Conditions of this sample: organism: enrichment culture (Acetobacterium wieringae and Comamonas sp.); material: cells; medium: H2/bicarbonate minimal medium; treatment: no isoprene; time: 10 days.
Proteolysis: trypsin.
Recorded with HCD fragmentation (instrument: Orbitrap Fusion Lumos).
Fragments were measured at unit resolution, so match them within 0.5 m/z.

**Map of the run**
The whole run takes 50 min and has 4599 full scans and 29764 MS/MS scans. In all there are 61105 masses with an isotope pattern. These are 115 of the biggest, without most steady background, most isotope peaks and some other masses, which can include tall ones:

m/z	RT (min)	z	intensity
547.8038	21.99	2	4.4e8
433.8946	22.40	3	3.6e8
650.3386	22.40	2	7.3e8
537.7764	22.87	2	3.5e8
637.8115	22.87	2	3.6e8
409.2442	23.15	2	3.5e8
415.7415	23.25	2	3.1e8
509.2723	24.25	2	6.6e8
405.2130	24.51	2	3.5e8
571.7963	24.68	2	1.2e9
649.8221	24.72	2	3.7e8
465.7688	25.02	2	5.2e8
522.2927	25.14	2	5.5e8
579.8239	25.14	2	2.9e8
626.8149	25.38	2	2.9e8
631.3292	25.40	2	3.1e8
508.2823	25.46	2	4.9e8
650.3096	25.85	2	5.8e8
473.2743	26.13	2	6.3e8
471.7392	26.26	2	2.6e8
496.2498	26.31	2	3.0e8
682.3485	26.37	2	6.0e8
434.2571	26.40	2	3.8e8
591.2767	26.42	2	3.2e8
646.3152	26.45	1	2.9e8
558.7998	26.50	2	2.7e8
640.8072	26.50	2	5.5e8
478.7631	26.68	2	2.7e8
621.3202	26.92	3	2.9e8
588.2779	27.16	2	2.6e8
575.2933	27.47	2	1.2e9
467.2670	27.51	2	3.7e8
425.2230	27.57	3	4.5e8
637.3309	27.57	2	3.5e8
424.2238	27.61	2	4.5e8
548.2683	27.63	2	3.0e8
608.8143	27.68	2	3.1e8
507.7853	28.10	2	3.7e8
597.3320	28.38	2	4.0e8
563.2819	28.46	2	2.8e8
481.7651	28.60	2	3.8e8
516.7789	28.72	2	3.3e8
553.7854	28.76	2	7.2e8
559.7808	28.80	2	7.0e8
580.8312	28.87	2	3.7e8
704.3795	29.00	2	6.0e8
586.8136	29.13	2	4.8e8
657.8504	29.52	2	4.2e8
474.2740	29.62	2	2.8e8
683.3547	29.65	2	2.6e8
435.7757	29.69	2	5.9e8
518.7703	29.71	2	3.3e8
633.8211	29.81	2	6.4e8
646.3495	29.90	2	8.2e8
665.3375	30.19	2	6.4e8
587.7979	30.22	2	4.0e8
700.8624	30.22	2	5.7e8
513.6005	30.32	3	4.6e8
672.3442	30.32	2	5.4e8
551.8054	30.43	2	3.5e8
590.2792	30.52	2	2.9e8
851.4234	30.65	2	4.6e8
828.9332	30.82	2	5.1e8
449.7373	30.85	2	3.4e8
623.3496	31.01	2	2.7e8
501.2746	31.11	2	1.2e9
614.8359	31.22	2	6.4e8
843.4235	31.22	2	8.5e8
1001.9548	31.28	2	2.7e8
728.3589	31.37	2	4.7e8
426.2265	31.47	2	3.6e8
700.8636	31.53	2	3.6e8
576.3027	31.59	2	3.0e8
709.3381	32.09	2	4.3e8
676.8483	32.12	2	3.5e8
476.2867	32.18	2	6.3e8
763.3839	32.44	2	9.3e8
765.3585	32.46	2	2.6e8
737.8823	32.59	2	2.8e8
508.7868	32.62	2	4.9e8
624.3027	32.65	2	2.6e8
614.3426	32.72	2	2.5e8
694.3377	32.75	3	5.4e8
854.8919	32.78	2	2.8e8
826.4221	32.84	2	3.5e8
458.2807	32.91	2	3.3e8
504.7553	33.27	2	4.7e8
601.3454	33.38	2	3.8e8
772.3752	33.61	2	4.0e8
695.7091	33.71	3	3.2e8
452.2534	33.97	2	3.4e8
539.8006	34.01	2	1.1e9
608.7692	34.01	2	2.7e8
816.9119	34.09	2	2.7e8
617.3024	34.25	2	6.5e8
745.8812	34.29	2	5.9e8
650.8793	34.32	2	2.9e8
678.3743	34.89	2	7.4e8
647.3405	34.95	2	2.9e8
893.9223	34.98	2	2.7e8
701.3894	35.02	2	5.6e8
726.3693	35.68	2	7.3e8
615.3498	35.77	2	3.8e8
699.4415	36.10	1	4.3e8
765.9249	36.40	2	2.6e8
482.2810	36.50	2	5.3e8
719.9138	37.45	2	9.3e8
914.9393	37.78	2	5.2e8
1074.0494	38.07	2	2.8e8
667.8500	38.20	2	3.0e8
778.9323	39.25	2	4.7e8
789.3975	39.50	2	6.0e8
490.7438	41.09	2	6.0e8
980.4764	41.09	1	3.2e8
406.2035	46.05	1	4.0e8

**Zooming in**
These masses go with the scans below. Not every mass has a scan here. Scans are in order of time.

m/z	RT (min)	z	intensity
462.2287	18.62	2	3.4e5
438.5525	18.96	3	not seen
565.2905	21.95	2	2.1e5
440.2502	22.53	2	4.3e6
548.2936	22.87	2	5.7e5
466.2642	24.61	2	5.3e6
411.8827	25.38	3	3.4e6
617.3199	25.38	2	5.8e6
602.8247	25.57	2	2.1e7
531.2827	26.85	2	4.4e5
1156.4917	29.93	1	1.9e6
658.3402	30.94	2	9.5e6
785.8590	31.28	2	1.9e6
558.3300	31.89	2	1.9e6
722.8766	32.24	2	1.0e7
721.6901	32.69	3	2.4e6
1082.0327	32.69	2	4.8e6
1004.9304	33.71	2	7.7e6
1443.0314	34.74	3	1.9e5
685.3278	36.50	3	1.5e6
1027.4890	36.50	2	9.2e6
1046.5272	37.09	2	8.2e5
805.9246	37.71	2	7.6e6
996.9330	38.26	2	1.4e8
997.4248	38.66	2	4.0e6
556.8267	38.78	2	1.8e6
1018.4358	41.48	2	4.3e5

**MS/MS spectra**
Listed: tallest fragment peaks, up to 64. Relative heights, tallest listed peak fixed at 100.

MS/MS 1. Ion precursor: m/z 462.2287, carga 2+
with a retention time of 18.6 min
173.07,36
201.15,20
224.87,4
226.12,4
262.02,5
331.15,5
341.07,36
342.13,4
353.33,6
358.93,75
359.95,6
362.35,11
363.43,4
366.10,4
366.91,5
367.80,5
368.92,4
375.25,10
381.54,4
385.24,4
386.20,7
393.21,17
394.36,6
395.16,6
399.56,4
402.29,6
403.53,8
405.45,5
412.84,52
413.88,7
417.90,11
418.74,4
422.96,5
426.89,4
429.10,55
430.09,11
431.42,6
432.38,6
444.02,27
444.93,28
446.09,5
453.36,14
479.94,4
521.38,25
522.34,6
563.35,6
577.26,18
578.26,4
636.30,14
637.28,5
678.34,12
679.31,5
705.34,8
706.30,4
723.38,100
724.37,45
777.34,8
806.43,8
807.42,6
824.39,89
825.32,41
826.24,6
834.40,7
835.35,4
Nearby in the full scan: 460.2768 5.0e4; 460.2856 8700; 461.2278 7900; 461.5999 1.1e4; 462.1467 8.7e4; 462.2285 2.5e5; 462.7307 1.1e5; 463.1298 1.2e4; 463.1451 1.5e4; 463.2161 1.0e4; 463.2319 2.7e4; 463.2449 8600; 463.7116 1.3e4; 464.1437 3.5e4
Fragment matches:
ion	m/z
y3 +MDK	393.21
y4 +K	521.38
y5 +D	636.30
y6 +S	723.38
y6++	362.35
y7 +T	824.39
y7++	412.84
b2 +VT	201.15
b7	777.34
y6-H2O	705.34
y7-H2O	806.43
b4-H2O	385.24
a2	173.07
a4 or y3-H2O	375.25
prec-H2O++	453.36
y3 iso1	394.36
y4 iso1	522.34
y5 iso1	637.28
y6 iso1	724.37
y7 iso1	825.32
Matches:
1. VTSDKMDK - 99%

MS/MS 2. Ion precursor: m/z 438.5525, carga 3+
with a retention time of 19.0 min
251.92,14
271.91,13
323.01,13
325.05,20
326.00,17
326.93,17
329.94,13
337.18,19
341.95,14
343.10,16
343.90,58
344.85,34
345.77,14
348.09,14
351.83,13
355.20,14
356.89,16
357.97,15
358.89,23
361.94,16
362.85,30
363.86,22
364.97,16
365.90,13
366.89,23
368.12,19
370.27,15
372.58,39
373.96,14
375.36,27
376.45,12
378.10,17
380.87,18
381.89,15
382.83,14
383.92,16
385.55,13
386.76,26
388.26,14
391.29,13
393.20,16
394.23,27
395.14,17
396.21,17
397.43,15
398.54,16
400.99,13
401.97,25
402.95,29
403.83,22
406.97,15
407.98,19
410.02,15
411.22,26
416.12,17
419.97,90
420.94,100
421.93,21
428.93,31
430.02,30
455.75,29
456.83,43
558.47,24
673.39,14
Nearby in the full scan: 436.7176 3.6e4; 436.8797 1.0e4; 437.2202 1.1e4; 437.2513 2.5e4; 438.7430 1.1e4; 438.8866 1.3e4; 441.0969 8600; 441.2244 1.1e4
Fragment matches: none
Matches: unidentified

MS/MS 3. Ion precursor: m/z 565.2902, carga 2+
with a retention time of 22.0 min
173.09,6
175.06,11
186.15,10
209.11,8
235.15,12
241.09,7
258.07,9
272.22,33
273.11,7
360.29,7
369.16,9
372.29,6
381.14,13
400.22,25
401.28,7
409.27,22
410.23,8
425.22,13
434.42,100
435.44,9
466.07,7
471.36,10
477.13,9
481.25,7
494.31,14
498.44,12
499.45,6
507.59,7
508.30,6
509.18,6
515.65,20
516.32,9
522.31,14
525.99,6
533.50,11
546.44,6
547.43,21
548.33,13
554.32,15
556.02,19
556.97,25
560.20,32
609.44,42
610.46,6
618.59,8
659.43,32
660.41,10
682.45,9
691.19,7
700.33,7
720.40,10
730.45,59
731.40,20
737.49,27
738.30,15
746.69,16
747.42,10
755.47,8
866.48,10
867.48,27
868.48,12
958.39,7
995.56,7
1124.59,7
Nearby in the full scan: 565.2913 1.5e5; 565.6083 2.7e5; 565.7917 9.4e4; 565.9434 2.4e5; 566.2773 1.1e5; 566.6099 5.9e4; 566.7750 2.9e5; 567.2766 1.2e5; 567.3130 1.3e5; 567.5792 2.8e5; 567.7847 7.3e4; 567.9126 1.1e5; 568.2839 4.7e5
Fragment matches:
ion	m/z
y1 +R	175.06
y5	560.20
y6 +V	659.43
y7 +A	730.45
y8 +H	867.48
y8++	434.42
b3 +VYH	400.22
b4 +A	471.36
b8-H2O	866.48
a2	235.15
a3	372.29
b3 iso1	401.28
y6 iso1	660.41
y7 iso1	731.40
y8 iso1	868.48
Matches:
1. VYHAVNEAAR - 90%

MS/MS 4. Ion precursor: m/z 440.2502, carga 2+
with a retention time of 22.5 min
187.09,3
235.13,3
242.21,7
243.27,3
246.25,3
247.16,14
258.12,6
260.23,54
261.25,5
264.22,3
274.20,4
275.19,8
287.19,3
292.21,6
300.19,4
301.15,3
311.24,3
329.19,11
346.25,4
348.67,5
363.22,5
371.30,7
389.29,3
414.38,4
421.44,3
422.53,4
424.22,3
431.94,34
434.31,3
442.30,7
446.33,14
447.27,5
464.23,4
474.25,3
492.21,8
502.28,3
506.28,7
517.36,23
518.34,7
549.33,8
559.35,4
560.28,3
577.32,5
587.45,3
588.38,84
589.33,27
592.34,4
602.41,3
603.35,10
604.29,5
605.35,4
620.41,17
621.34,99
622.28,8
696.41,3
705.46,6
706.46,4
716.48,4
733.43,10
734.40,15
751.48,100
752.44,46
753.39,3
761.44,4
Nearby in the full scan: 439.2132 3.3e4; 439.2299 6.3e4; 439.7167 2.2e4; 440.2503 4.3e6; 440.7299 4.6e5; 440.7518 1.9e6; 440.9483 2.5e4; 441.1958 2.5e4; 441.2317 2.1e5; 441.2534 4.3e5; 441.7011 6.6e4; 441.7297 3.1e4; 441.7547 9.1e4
Fragment matches:
ion	m/z
y2 +LK	260.23
y3 +E	389.29
y4 +G	446.33
y5 +A	517.36
y6 +A	588.38
y7 +Y	751.48
b2 +KY	292.21
b3 +A	363.22
b4 +A	434.31
b6 +GE	620.41
b7 +L	733.43
y2-H2O	242.21
y3-H2O	371.30
y7-NH3	734.40
b2-H2O	274.20
b2-NH3	275.19
b3-NH3	346.25
b5-NH3	474.25
b6-H2O	602.41
b6-NH3	603.35
b7-NH3	716.48
a2	264.22
y4 iso1	447.27
y5 iso1	518.34
y6 iso1	589.33
b6-NH3 iso1	604.29
y7 iso1	752.44
Matches:
1. KYAAGELK - 99%

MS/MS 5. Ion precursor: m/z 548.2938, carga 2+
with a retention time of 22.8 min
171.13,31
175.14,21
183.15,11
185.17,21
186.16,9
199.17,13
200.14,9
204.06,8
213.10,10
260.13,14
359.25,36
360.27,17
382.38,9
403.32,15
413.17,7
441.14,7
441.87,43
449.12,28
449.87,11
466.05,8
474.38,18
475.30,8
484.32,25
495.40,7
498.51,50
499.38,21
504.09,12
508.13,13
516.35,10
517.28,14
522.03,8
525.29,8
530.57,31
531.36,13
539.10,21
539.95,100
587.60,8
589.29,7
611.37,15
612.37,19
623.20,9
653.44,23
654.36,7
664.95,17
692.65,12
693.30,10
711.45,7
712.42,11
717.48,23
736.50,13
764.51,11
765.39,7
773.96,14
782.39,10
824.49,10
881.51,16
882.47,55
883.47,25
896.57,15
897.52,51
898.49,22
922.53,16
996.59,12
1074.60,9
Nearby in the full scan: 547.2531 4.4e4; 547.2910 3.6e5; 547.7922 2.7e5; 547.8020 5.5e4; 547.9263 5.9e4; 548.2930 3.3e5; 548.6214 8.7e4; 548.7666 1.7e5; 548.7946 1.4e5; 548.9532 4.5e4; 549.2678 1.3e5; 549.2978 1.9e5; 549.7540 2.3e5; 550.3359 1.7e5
Fragment matches:
ion	m/z
y1 +R	175.14
y3 +AL	359.25
y4 +D	474.38
y7 +NPP	782.39
y8 +D	897.52
y9 +V	996.59
b2 +VV	199.17
b5 +DNP	525.29
a2	171.13
y8 iso1	898.49
Matches:
1. VVDNPPDALR - 90%

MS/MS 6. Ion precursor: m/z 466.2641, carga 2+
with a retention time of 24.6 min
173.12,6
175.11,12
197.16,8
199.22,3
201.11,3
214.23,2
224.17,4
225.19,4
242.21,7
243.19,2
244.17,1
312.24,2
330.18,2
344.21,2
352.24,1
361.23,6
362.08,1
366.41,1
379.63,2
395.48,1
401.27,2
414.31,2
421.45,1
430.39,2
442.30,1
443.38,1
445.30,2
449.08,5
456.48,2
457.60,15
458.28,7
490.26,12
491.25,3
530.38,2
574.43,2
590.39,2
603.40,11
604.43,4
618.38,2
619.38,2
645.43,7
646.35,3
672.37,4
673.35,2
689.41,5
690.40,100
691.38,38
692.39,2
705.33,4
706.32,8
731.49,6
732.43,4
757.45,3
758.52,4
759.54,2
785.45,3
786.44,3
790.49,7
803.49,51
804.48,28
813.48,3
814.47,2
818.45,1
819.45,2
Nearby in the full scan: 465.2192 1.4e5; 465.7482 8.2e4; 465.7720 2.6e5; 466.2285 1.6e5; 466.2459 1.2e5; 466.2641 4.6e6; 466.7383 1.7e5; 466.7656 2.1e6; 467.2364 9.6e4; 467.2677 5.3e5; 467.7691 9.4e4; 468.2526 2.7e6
Fragment matches:
ion	m/z
y1 +R	175.11
y3 +AD	361.23
y4 +E	490.26
y5 +I	603.40
y6 +S	690.40
y7 +L	803.49
b2 +KL	242.21
b7	757.45
y6-H2O	672.37
y7-H2O	785.45
y7-NH3	786.44
b2-H2O	224.17
b2-NH3	225.19
prec-H2O++	457.60
y3 iso1	362.08
y4 iso1	491.25
y5 iso1	604.43
y6 iso1	691.38
y7 iso1	804.48
Matches:
1. KLSIEADR - 99%

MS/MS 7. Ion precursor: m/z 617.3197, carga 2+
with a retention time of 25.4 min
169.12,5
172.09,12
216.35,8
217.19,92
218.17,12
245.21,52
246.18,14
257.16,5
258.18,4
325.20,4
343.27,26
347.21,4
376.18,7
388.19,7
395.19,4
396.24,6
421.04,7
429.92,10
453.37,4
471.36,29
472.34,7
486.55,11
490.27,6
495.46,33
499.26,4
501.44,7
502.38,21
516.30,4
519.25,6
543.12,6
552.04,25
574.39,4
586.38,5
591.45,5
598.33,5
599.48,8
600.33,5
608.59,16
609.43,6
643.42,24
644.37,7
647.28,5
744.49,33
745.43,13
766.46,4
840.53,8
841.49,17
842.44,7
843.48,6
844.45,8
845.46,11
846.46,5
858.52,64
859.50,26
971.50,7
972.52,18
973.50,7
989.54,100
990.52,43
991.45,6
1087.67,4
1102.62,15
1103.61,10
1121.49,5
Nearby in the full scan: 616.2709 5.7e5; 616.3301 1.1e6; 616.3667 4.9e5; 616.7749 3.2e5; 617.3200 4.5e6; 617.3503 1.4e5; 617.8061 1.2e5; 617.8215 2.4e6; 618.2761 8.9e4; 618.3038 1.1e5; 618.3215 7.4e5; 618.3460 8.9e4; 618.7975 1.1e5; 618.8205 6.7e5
Fragment matches:
ion	m/z
y2 +VK	246.18
y3 +P	343.27
y4 +K	471.36
y5 +D	586.38
y6 +G	643.42
y7 +T	744.49
y8 +N	858.52
y8++	429.92
y9 +M	989.54
y9++	495.46
y10 +L	1102.62
y10++	552.04
b2 +ML	245.21
b3 +M	376.18
b4 +N	490.27
b10	1087.67
y3-H2O	325.20
y4-H2O	453.37
y8-H2O	840.53
y8-NH3	841.49
y9-NH3	972.52
b5-NH3	574.39
a2	217.19
prec-H2O++	608.59
y6 iso1	644.37
y7 iso1	745.43
y8-NH3 iso1	842.44
y8 iso1	859.50
y9-NH3 iso1	973.50
y9 iso1	990.52
y10 iso1	1103.61
Matches:
1. MLMNTGDKPVK - 99%

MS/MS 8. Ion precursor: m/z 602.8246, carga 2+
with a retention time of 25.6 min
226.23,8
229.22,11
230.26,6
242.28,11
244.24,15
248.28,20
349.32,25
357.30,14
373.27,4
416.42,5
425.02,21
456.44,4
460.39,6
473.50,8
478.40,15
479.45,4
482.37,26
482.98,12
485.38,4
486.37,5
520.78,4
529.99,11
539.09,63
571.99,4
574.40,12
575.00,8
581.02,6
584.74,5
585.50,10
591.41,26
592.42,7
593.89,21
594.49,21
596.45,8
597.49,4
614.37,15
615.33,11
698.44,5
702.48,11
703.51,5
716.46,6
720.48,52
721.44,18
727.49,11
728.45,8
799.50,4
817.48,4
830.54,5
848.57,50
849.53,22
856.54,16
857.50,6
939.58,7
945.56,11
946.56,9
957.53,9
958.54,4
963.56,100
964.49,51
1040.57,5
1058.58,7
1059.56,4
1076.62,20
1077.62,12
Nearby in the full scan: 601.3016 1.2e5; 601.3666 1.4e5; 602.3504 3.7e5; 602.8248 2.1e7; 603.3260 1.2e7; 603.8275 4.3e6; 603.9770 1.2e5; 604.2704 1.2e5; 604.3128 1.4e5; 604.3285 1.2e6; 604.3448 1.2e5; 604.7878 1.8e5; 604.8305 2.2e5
Fragment matches:
ion	m/z
y2 +TK	248.28
y3 +T	349.32
y4 +E	478.40
y5 +L	591.41
y6 +E	720.48
y7 +K	848.57
y7++	425.02
y8 +D	963.56
y8++	482.37
y9 +I	1076.62
y9++	539.09
b3 +GAI	242.28
b4 +D	357.30
b5 +K	485.38
b6 +E	614.37
b7 +L	727.49
b8 +E	856.54
b9 +T	957.53
b10 +T	1058.58
y4-H2O	460.39
y6-H2O	702.48
y7-H2O	830.54
y8-H2O	945.56
b6-H2O	596.45
b9-H2O	939.58
b10-H2O	1040.57
b10++ or y9-H2O++	529.99
y5-NH3 or y10++	574.40
prec-H2O++	593.89
y4 iso1	479.45
y5 iso1	592.42
y6 iso1	721.44
y7 iso1	849.53
b8 iso1	857.50
b9 iso1	958.54
y8 iso1	964.49
y9 iso1	1077.62
Matches:
1. GAIDKELETTK - 99%

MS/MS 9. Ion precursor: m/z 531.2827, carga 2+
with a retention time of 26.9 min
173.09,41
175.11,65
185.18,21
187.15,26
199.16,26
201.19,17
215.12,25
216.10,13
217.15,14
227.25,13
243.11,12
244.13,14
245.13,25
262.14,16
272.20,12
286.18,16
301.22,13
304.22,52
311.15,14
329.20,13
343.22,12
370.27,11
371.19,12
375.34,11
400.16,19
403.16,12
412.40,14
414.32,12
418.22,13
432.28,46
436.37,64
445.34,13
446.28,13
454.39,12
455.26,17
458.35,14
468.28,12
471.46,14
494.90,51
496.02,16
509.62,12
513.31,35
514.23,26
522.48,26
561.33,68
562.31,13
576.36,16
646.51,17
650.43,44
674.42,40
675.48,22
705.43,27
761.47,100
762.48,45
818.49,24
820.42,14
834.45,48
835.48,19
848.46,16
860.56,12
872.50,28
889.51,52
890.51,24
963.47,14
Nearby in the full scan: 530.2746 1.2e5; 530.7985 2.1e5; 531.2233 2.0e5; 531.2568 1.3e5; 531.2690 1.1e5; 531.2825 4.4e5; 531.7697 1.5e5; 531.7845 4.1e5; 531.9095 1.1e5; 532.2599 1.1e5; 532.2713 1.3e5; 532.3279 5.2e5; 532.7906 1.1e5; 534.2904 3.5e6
Fragment matches:
ion	m/z
y1 +R	175.11
y2 +S	262.14
y3 +L	375.34
y4 +G	432.28
y5 +E	561.33
y6 +I	674.42
y7 +S	761.47
y8 +Q	889.51
y8++	445.34
b2 +TA	173.09
b3 +Q	301.22
y2-H2O	244.13
y2-NH3	245.13
y4-H2O	414.32
y8-NH3	872.50
b4-H2O	370.27
b4-NH3	371.19
prec-H2O++	522.48
y5 iso1	562.31
y6 iso1	675.48
y7 iso1	762.48
y8 iso1	890.51
Matches:
1. TAQSIEGLSR - 99%

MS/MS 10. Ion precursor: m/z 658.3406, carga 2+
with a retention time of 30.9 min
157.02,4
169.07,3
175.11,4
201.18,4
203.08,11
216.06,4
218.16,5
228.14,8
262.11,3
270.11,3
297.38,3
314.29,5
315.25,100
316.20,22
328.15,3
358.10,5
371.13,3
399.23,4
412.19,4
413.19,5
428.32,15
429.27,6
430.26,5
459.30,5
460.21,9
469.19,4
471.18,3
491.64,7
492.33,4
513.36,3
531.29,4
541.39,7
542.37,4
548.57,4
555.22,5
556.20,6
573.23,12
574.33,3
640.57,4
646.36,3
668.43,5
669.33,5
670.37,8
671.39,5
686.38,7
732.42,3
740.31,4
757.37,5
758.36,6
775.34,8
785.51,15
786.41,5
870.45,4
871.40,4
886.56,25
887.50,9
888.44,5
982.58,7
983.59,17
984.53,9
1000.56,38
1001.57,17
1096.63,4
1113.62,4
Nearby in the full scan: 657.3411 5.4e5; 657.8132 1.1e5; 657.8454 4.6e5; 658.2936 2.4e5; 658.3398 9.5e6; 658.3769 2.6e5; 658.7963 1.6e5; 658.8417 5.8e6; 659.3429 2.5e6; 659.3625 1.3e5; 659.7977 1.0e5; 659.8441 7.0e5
Fragment matches:
ion	m/z
y2 +AK	218.16
y3 +P	315.25
y4 +I	428.32
y5 +I	541.39
y6 +E	670.37
y7 +D	785.51
y8 +T	886.56
y9 +N	1000.56
y10 +I	1113.62
b2 +SD	203.08
b3 +I	316.20
b4 +N	430.26
b5 +T	531.29
b6 +D	646.36
b7 +E	775.34
b8 +I	888.44
y2-NH3	201.18
y9-H2O	982.58
y10-NH3	1096.63
b4-H2O	412.19
b4-NH3	413.19
b5-H2O	513.36
b7-H2O	757.37
b7-NH3	758.36
b8-H2O	870.45
a2	175.11
b9-H2O or y9-NH3	983.59
y4 iso1	429.27
y7 iso1	786.41
y8 iso1	887.50
Matches:
1. SDINTDEIIPAK - 99%

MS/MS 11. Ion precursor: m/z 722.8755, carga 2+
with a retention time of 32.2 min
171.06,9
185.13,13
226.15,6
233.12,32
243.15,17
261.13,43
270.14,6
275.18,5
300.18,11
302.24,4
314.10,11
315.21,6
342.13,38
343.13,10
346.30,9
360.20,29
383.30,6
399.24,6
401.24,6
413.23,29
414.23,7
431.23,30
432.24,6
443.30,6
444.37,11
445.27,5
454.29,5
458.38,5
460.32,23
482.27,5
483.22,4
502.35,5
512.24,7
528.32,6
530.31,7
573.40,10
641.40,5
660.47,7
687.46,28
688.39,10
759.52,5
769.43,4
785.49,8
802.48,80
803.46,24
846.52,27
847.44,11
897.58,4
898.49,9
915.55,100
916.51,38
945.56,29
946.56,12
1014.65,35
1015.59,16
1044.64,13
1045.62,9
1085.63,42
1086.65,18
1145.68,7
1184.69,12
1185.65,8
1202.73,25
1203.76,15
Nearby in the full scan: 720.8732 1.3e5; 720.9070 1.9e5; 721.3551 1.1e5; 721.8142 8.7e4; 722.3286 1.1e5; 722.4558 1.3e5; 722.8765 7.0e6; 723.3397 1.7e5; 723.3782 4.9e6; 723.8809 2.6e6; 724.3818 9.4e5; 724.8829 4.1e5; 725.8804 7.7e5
Fragment matches:
ion	m/z
y2 +QK	275.18
y3 +A	346.30
y4 +N	460.32
y5 +I	573.40
y6 +N	687.46
y7 +N(deam)	802.48
y8 +L	915.55
y8++	458.38
y9 +V	1014.65
y10 +A	1085.63
y11 +V	1184.69
b2 +EM	261.13
b3 +V	360.20
b4 +A	431.23
b5 +V	530.31
y4-NH3	443.30
y7-NH3	785.49
y8-H2O	897.58
y8-NH3	898.49
b2-H2O	243.15
b3-H2O	342.13
b4-H2O	413.23
b5-H2O	512.24
a2	233.12
a5	502.35
b4 iso1	432.24
y6 iso1	688.39
y7 iso1	803.46
y8 iso1	916.51
y9 iso1	1015.59
y10 iso1	1086.65
y11 iso1	1185.65
Matches:
1. EMVAVLN(deam)NINAQK - 50%
2. EMVAVLNN(deam)INAQK - 45%

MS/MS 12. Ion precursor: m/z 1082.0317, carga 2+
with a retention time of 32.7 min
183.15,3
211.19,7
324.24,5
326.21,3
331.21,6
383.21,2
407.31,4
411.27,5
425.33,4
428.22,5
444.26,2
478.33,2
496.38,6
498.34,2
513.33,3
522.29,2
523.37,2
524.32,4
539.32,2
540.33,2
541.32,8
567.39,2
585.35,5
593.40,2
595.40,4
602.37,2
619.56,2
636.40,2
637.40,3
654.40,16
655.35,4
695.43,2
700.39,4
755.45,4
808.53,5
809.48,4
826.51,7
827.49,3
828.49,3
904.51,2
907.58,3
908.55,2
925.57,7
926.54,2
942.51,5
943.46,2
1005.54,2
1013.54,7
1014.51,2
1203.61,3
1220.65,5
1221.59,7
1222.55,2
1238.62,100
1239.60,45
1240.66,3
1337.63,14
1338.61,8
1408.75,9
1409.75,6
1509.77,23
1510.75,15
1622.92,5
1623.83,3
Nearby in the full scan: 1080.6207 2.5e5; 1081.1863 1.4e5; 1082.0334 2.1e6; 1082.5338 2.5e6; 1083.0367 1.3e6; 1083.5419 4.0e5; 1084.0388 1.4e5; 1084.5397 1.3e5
Fragment matches:
ion	m/z
y4	498.34
y5 +S	585.35
y6 +D	700.39
y7 +Q	828.49
y8 +N	942.51
y9 +A	1013.54
y11 +PQ	1238.62
y12 +V	1337.63
y13 +A	1408.75
y14 +T	1509.77
y15 +I	1622.92
b3 +TND	331.21
b4 +P	428.22
b5 +L	541.32
b6 +I	654.40
b7 +T	755.45
b8 +A	826.51
b9 +V	925.57
y5-H2O	567.39
y11-H2O	1220.65
b4-NH3	411.27
b5-H2O	523.37
b5-NH3	524.32
b6-H2O	636.40
b6-NH3	637.40
b8-H2O	808.53
b9-H2O	907.58
b10-NH3	1005.54
b12-H2O	1203.61
a5	513.33
b6 iso1	655.35
b8 iso1	827.49
b9 iso1	926.54
y8 iso1	943.46
y9 iso1	1014.51
y11 iso1	1239.60
y12 iso1	1338.61
y13 iso1	1409.75
y14 iso1	1510.75
y15 iso1	1623.83
Matches:
1. TNDPLITAVPQANQDSYTSK - 99%

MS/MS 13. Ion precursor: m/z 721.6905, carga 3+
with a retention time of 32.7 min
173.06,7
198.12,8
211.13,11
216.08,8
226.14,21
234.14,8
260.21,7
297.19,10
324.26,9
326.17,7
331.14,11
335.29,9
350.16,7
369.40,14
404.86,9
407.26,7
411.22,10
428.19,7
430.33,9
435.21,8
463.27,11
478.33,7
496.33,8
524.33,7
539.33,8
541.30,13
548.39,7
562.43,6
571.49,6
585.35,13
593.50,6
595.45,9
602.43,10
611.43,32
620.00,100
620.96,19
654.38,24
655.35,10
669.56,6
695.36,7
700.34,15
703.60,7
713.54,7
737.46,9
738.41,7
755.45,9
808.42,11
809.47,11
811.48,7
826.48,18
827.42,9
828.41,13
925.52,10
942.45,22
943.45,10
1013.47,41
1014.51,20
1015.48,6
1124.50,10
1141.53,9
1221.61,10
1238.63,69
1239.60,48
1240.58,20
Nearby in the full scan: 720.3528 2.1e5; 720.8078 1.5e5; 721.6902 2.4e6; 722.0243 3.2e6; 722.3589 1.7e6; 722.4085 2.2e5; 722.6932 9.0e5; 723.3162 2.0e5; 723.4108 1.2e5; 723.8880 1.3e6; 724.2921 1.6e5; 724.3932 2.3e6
Same neutral mass as scan 12, in a different charge state and at about the same time. The peaks in common include scan 12's b8, b9, y5, y6, y7, y8, y9 and y11.
Fragment matches:
ion	m/z
y2 +SK	234.14
y3 +T	335.29
y5 +SY	585.35
y6 +D	700.34
y7 +Q	828.41
y8 +N	942.45
y9 +A	1013.47
y10 +Q	1141.53
y10++	571.49
y11 +P	1238.63
y11++	620.00
y12++ +V	669.56
b2 +TN	216.08
b3 +D	331.14
b4 +P	428.19
b5 +L	541.30
b6 +I	654.38
b7 +T	755.45
b8 +A	826.48
b9 +V	925.52
b12++ +PQA	611.43
y7-NH3	811.48
y10-NH3	1124.50
y10-H2O++	562.43
b2-H2O	198.12
b4-NH3	411.22
b5-NH3	524.33
b7-H2O	737.46
b8-H2O	808.42
b12-H2O++	602.43
b12 or y11-NH3	1221.61
b6 iso1	655.35
b8 iso1	827.42
y8 iso1	943.45
y9 iso1	1014.51
y11 iso1	1239.60
Matches:
1. TNDPLITAVPQANQDSYTSK - 99%

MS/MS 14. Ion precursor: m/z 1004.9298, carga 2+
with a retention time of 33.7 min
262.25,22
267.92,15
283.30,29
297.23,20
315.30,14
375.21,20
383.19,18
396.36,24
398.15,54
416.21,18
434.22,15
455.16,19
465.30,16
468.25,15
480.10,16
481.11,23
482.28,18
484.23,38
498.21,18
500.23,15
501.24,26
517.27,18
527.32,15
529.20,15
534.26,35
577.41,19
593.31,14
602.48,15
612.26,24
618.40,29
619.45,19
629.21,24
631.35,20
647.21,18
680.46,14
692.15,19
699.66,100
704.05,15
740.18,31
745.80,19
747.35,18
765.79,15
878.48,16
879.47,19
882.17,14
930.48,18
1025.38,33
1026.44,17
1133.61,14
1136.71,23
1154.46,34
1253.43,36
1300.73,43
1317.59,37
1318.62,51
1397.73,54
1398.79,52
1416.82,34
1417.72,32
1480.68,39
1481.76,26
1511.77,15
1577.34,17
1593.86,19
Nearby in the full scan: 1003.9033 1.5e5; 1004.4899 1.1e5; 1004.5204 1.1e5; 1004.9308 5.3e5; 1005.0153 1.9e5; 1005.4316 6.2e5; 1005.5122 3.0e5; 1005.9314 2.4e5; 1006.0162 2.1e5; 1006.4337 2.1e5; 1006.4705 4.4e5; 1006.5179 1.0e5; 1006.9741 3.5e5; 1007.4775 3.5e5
Fragment matches:
ion	m/z
y2 +DK	262.25
y3 +I	375.21
y6 +SGV	618.40
y7 +E	747.35
y8 +M	878.48
y9 +M(ox)	1025.38
y10 +E	1154.46
y11 +Y	1317.59
y12 +Y	1480.68
y13 +L	1593.86
b4	416.21
b5 +L	529.20
b4-H2O	398.15
a5	501.24
y9 iso1	1026.44
y12 iso1	1481.76
Matches:
1. EGNDLYYEM(ox)MESGVIDK - 90%
2. EGNDLYYEMM(ox)ESGVIDK - 10%

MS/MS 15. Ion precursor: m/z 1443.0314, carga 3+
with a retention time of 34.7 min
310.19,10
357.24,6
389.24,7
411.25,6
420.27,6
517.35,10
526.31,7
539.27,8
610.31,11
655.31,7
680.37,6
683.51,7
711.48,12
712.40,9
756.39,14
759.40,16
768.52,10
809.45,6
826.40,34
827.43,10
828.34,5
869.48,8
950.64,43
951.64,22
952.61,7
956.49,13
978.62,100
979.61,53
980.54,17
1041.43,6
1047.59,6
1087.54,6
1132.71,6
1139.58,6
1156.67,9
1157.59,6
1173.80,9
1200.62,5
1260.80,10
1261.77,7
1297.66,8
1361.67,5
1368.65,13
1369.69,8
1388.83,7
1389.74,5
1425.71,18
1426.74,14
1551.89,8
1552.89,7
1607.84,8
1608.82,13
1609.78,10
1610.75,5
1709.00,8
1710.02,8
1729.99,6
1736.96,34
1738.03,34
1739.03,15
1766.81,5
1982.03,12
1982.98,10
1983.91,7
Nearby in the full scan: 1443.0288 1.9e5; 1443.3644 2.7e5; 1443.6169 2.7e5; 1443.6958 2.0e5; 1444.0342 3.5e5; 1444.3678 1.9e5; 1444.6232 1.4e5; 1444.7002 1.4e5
Fragment matches:
ion	m/z
y2 +YQ	310.19
y6	826.40
y16	1982.03
b6	711.48
b7 +G	768.52
b9 +PI	978.62
b11 +PG	1132.71
b12 +Q	1260.80
b13 +Q	1388.83
b14 +Y	1551.89
b15 +G	1608.82
b16 +Q	1736.96
b22++	1173.80
y3-H2O	420.27
y6-NH3	809.45
a3	357.24
a6	683.51
a9	950.64
a10	1047.59
a16	1709.00
y6 iso1	827.43
b9 iso1	979.61
b12 iso1	1261.77
b13 iso1	1389.74
b14 iso1	1552.89
b15 iso1	1609.78
b16 iso1	1738.03
y16 iso1	1982.98
Matches:
1. RVEVNLGPIPGQQYGQPGQQQAPQQNNQFQGNPYQQYQ - 90%

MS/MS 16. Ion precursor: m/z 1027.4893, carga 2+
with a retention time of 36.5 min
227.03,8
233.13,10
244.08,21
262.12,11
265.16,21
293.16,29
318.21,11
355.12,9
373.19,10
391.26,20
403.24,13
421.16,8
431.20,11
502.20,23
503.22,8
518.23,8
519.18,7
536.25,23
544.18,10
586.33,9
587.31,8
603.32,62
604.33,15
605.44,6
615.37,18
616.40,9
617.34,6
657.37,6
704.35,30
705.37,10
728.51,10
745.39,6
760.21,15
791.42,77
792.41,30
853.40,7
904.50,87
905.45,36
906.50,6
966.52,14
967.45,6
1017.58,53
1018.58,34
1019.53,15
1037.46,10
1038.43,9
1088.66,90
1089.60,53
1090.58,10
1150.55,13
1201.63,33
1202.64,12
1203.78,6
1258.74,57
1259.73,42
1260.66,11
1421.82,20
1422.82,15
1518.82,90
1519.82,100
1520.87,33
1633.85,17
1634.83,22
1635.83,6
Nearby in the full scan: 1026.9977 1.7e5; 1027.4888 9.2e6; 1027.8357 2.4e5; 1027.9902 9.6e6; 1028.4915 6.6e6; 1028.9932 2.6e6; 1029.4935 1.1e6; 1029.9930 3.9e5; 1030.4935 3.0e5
Fragment matches:
ion	m/z
y2 +SR	262.12
y3 +E	391.26
y5 +PD	603.32
y6 +T	704.35
y7 +S	791.42
y8 +I	904.50
y9 +I	1017.58
y10 +A	1088.66
y11 +L	1201.63
y12 +G	1258.74
y13 +Y	1421.82
y14 +P	1518.82
y14++	760.21
y15 +D	1633.85
b2 +YE	293.16
b3 +Q	421.16
b4 +D	536.25
b7 +PYG	853.40
b8 +L	966.52
b9 +A	1037.46
b10 +I	1150.55
y3-H2O	373.19
y5-NH3	586.33
b3-H2O	403.24
b4-H2O	518.23
b5-H2O	615.37
a2	265.16
y5 iso1	604.33
b5-H2O iso1	616.40
y6 iso1	705.37
y7 iso1	792.41
y8 iso1	905.45
b8 iso1	967.45
y10 iso1	1089.60
y11 iso1	1202.64
y12 iso1	1259.73
y13 iso1	1422.82
y14 iso1	1519.82
Matches:
1. YEQDPYGLAIISTPDESR - 99%

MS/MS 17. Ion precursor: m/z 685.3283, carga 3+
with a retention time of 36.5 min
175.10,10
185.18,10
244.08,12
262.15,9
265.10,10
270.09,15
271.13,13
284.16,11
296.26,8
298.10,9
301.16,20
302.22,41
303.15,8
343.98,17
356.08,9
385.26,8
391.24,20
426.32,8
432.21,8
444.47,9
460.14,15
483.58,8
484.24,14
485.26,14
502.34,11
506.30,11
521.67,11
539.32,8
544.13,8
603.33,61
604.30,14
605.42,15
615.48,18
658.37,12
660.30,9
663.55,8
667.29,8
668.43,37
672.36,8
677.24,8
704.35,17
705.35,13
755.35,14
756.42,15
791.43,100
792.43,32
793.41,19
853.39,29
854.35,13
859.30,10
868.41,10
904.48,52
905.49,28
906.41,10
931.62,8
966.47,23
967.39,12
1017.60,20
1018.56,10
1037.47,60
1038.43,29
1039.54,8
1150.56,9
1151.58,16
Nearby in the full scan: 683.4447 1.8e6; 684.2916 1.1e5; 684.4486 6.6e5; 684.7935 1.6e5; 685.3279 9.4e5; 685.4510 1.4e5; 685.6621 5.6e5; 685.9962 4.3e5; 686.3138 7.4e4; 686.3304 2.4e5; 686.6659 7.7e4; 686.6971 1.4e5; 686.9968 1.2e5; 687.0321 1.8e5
Same neutral mass as scan 16, in a different charge state and at about the same time. The peaks in common include scan 16's b10, y2, y3, y5, y6, y7, y8 and y9.
Fragment matches:
ion	m/z
y1 +R	175.10
y2 +S	262.15
y3 +E	391.24
y4 +D	506.30
y5 +P	603.33
y5++	302.22
y6 +T	704.35
y7 +S	791.43
y8 +I	904.48
y9 +I	1017.60
b7	853.39
b8 +L	966.47
b9 +A	1037.47
b10 +I	1150.56
b17-H2O++	931.62
a2	265.10
y5 iso1	604.30
y7 iso1	792.43
b7 iso1	854.35
y8 iso1	905.49
b8 iso1	967.39
y9 iso1	1018.56
b9 iso1	1038.43
Matches:
1. YEQDPYGLAIISTPDESR - 99%

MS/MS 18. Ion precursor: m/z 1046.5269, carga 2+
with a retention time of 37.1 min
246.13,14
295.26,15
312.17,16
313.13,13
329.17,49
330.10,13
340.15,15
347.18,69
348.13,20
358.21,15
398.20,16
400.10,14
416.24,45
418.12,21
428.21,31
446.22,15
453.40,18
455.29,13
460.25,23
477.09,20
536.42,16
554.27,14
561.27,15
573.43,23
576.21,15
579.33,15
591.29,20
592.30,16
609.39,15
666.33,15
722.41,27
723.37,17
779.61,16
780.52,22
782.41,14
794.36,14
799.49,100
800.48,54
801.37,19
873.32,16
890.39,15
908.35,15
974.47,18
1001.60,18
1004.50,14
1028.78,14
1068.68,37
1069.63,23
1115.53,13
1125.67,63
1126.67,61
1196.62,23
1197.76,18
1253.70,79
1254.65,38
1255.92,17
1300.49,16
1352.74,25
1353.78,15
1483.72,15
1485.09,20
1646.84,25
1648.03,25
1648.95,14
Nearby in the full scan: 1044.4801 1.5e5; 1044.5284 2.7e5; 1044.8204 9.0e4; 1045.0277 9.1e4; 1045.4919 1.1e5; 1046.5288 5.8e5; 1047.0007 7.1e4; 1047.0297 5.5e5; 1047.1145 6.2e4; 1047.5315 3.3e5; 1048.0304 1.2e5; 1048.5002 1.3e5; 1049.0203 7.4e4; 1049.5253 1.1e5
Fragment matches:
ion	m/z
y4	460.25
y5 +L	573.43
y7 +PE	799.49
y10 +PGD	1068.68
y11 +G	1125.67
y12 +A	1196.62
y13 +G	1253.70
y14 +V	1352.74
y15 +M	1483.72
y16 +Y	1646.84
b4	446.22
b5 +Y	609.39
y7-NH3	782.41
b3-H2O	329.17
b4-H2O	428.21
b5-H2O	591.29
b6-H2O	722.41
a4	418.12
b2 or y2	246.13
b3 or y3	347.18
y7 iso1	800.48
y10 iso1	1069.63
y12 iso1	1197.76
y13 iso1	1254.65
y14 iso1	1353.78
y16 iso1	1648.03
Matches:
1. MNTVYMVGAGPGDPELITVK - 95%
2. MNTVYMVGAGPGDPELTIVK - 5%

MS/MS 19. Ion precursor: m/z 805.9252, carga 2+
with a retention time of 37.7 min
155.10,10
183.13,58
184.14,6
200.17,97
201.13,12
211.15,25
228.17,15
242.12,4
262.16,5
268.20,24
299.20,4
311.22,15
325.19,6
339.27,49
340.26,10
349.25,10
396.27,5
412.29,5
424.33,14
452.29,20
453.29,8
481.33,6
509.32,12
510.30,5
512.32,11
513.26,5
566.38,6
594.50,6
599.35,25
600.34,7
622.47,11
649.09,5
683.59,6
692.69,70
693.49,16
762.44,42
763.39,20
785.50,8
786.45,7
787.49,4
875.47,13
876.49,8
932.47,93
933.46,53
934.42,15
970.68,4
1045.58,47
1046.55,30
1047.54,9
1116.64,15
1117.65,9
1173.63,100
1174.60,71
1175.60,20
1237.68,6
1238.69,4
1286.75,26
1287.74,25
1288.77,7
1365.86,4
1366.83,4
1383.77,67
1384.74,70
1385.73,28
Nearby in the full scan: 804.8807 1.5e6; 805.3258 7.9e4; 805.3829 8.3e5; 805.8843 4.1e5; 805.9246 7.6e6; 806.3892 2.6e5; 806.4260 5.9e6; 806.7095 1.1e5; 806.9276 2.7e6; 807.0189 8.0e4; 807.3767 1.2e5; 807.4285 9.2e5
Fragment matches:
ion	m/z
y2 +DK	262.16
y3 +S	349.25
y4 +Y	512.32
y5 +S	599.35
y6 +Y	762.44
y7 +I	875.47
y8 +G	932.47
y9 +I	1045.58
y10 +A	1116.64
y11 +G	1173.63
y12 +L	1286.75
y13 +P	1383.77
y13++	692.69
b2 +NI	228.17
b3 +P	325.19
b6 +LGA	566.38
y13-H2O	1365.86
y13-H2O++	683.59
b2-NH3	211.15
a2	200.17
y4 iso1	513.26
y5 iso1	600.34
y6 iso1	763.39
y7 iso1	876.49
y8 iso1	933.46
y9 iso1	1046.55
y10 iso1	1117.65
y11 iso1	1174.60
y12 iso1	1287.74
y13 iso1	1384.74
Matches:
1. NIPLGAIGIYSYSDK - 99%

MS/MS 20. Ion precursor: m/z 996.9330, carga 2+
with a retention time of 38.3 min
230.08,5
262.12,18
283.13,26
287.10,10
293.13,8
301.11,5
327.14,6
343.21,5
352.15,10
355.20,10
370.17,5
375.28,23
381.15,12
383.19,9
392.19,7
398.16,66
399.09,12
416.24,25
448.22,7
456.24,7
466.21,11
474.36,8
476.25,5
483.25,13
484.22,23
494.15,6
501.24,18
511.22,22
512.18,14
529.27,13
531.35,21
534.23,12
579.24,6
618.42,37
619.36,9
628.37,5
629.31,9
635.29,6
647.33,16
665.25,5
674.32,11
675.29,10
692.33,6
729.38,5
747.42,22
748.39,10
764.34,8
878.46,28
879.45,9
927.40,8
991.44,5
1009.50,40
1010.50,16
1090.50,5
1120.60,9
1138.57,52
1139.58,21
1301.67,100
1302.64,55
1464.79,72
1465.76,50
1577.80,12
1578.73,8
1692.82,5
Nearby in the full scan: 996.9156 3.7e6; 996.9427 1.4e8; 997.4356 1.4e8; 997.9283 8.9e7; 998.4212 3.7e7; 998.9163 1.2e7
Against scan 14, this peptide measures about 15.99 Da lighter. Shared peaks include scan 14's b4, b5, y2, y3, y6, y7 and y8. Moved by the same mass: scan 14's y9 to 1009.50, y10 to 1138.57, y11 to 1301.67, y12 to 1464.79, y13 to 1577.80.
Fragment matches:
ion	m/z
y2 +DK	262.12
y3 +I	375.28
y4 +V	474.36
y5 +G	531.35
y6 +S	618.42
y7 +E	747.42
y8 +M	878.46
y9 +M	1009.50
y10 +E	1138.57
y11 +Y	1301.67
y12 +Y	1464.79
y13 +L	1577.80
y14 +D	1692.82
b3 +EGN	301.11
b4 +D	416.24
b5 +L	529.27
b6 +Y	692.33
y4-H2O	456.24
y7-H2O	729.38
y9-H2O	991.44
y10-H2O	1120.60
b3-H2O	283.13
b4-H2O	398.16
b5-H2O	511.22
b6-H2O	674.32
a5	501.24
y6 iso1	619.36
y7 iso1	748.39
y8 iso1	879.45
y9 iso1	1010.50
y10 iso1	1139.58
y11 iso1	1302.64
y12 iso1	1465.76
y13 iso1	1578.73
Matches:
1. EGNDLYYEMMESGVIDK - 99%

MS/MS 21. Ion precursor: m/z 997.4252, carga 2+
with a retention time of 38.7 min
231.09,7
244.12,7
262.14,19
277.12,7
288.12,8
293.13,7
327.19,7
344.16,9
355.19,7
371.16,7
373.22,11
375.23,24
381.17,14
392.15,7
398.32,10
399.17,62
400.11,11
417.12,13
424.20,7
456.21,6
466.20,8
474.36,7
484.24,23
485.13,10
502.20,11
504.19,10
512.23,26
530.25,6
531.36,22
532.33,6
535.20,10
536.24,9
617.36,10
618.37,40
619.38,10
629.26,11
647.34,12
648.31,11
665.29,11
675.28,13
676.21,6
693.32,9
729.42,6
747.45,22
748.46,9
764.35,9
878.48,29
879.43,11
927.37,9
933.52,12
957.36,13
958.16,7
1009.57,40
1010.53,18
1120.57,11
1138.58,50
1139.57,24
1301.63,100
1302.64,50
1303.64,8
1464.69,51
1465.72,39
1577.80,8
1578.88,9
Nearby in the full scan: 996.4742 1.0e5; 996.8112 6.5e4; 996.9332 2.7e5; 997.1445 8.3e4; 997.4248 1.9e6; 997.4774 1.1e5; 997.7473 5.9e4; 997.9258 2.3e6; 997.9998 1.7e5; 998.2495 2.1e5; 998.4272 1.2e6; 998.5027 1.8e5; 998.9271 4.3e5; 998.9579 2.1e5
Against scan 20, the neutral mass is about 0.98 Da heavier. Recurring here: scan 20's y6, y7, y8, y9, y10, y11, y12 and y13.
Fragment matches:
ion	m/z
y2 +DK	262.14
y3 +I	375.23
y4 +V	474.36
y5 +G	531.36
y6 +S	618.37
y7 +E	747.45
y8 +M	878.48
y9 +M	1009.57
y10 +E	1138.58
y11 +Y	1301.63
y12 +Y	1464.69
y13 +L	1577.80
b4	417.12
b5 +L	530.25
b6 +Y	693.32
y2-H2O	244.12
y4-H2O	456.21
y7-H2O	729.42
y10-H2O	1120.57
b4-H2O	399.17
b5-H2O	512.23
b6-H2O	675.28
a5	502.20
a6	665.29
y5 iso1	532.33
y6 iso1	619.38
y7 iso1	748.46
y8 iso1	879.43
y9 iso1	1010.53
y10 iso1	1139.57
y11 iso1	1302.64
y12 iso1	1465.72
y13 iso1	1578.88
Matches:
1. EGN(deam)DLYYEMMESGVIDK - 95%

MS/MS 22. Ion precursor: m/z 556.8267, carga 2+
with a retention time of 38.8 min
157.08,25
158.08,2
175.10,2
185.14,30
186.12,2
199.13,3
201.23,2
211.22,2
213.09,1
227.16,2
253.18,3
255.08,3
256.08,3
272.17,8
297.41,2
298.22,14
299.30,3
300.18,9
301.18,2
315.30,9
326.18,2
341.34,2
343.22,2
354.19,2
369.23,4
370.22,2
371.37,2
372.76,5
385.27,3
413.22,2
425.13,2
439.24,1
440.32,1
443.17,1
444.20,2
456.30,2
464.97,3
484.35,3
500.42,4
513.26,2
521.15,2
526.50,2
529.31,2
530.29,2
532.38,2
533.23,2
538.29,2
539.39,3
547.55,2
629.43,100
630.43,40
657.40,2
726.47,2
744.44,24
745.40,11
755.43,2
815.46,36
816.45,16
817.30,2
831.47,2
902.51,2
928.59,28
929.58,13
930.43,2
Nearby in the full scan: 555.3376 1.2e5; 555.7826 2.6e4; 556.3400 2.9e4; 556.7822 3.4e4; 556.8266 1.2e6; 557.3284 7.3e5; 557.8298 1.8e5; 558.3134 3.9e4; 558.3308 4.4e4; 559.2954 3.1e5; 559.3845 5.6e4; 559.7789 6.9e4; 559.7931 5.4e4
Fragment matches:
ion	m/z
y2 +PR	272.17
y3 +L	385.27
y4 +F	532.38
y5 +P	629.43
y5++	315.30
y6 +D	744.44
y6++	372.76
y7 +A	815.46
y8 +L	928.59
y8++	464.97
b2 +AL	185.14
b3 +L	298.22
b4 +A	369.23
b5 +D	484.35
y2-NH3	255.08
a4	341.34
y1-H2O or a2	157.08
y5 iso1	630.43
y6 iso1	745.40
y7 iso1	816.45
y8 iso1	929.58
Matches:
1. ALLADPFLPR - 99%

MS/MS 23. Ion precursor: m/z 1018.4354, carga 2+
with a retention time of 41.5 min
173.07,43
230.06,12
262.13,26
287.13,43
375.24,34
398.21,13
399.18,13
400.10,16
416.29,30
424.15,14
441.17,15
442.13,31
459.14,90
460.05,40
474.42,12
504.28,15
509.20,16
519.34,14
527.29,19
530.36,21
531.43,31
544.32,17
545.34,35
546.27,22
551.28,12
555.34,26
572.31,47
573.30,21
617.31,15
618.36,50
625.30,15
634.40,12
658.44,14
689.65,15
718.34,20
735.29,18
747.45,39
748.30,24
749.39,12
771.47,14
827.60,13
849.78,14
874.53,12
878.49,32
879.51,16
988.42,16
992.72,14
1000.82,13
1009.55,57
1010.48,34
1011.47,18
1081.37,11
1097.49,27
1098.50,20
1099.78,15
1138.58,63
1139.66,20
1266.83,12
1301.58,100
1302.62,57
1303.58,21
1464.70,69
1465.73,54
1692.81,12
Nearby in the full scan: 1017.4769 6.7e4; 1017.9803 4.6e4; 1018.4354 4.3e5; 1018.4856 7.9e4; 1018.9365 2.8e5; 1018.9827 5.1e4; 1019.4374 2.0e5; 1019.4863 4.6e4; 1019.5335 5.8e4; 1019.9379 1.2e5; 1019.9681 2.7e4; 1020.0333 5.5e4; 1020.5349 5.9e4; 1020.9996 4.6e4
Compared with scan 20, this peptide measures about 43.00 Da heavier. The peaks in common include scan 20's y5, y6, y7, y8, y10, y11, y12 and y14. Moved by the same mass: scan 20's b4 to 459.14, b5 to 572.31, b6 to 735.29.
Fragment matches:
ion	m/z
y2 +DK	262.13
y3 +I	375.24
y4 +V	474.42
y5 +G	531.43
y6 +S	618.36
y7 +E	747.45
y8 +M	878.49
y10 +EM	1138.58
y11 +Y	1301.58
y12 +Y	1464.70
y14 +DL	1692.81
b1 +(carb)-E	173.07
b2 +G	230.06
b4 +ND	459.14
b5 +L	572.31
b6 +Y	735.29
b4-H2O	441.17
b4-NH3	442.13
b5-NH3	555.34
b6-NH3	718.34
a5	544.32
b5 iso1	573.30
y7 iso1	748.30
y8 iso1	879.51
y10 iso1	1139.66
y11 iso1	1302.62
y12 iso1	1465.73
Matches:
1. (carb)-EGNDLYYEMMESGVIDK - 85%

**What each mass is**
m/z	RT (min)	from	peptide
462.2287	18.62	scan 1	VTSDKMDK
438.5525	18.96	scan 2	no label
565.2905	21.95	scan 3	VYHAVNEAAR
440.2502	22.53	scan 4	KYAAGELK
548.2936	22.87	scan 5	VVDNPPDALR
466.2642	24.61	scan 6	KLSIEADR
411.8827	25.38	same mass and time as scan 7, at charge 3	MLMNTGDKPVK
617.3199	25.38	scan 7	MLMNTGDKPVK
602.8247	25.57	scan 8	GAIDKELETTK
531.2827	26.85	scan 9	TAQSIEGLSR
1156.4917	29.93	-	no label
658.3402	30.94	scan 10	SDINTDEIIPAK
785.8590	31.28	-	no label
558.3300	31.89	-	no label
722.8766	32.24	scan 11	EMVAVLN(deam)NINAQK (site uncertain)
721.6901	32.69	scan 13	TNDPLITAVPQANQDSYTSK
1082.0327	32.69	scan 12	TNDPLITAVPQANQDSYTSK
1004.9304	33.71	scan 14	EGNDLYYEM(ox)MESGVIDK (site uncertain)
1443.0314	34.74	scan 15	RVEVNLGPIPGQQYGQPGQQQAPQQNNQFQGNPYQQYQ
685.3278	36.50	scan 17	YEQDPYGLAIISTPDESR
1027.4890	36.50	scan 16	YEQDPYGLAIISTPDESR
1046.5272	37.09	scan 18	MNTVYMVGAGPGDPELITVK
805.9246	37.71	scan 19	NIPLGAIGIYSYSDK
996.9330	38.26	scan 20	EGNDLYYEMMESGVIDK
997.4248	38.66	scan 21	EGN(deam)DLYYEMMESGVIDK
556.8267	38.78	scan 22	ALLADPFLPR
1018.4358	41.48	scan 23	(carb)-EGNDLYYEMMESGVIDK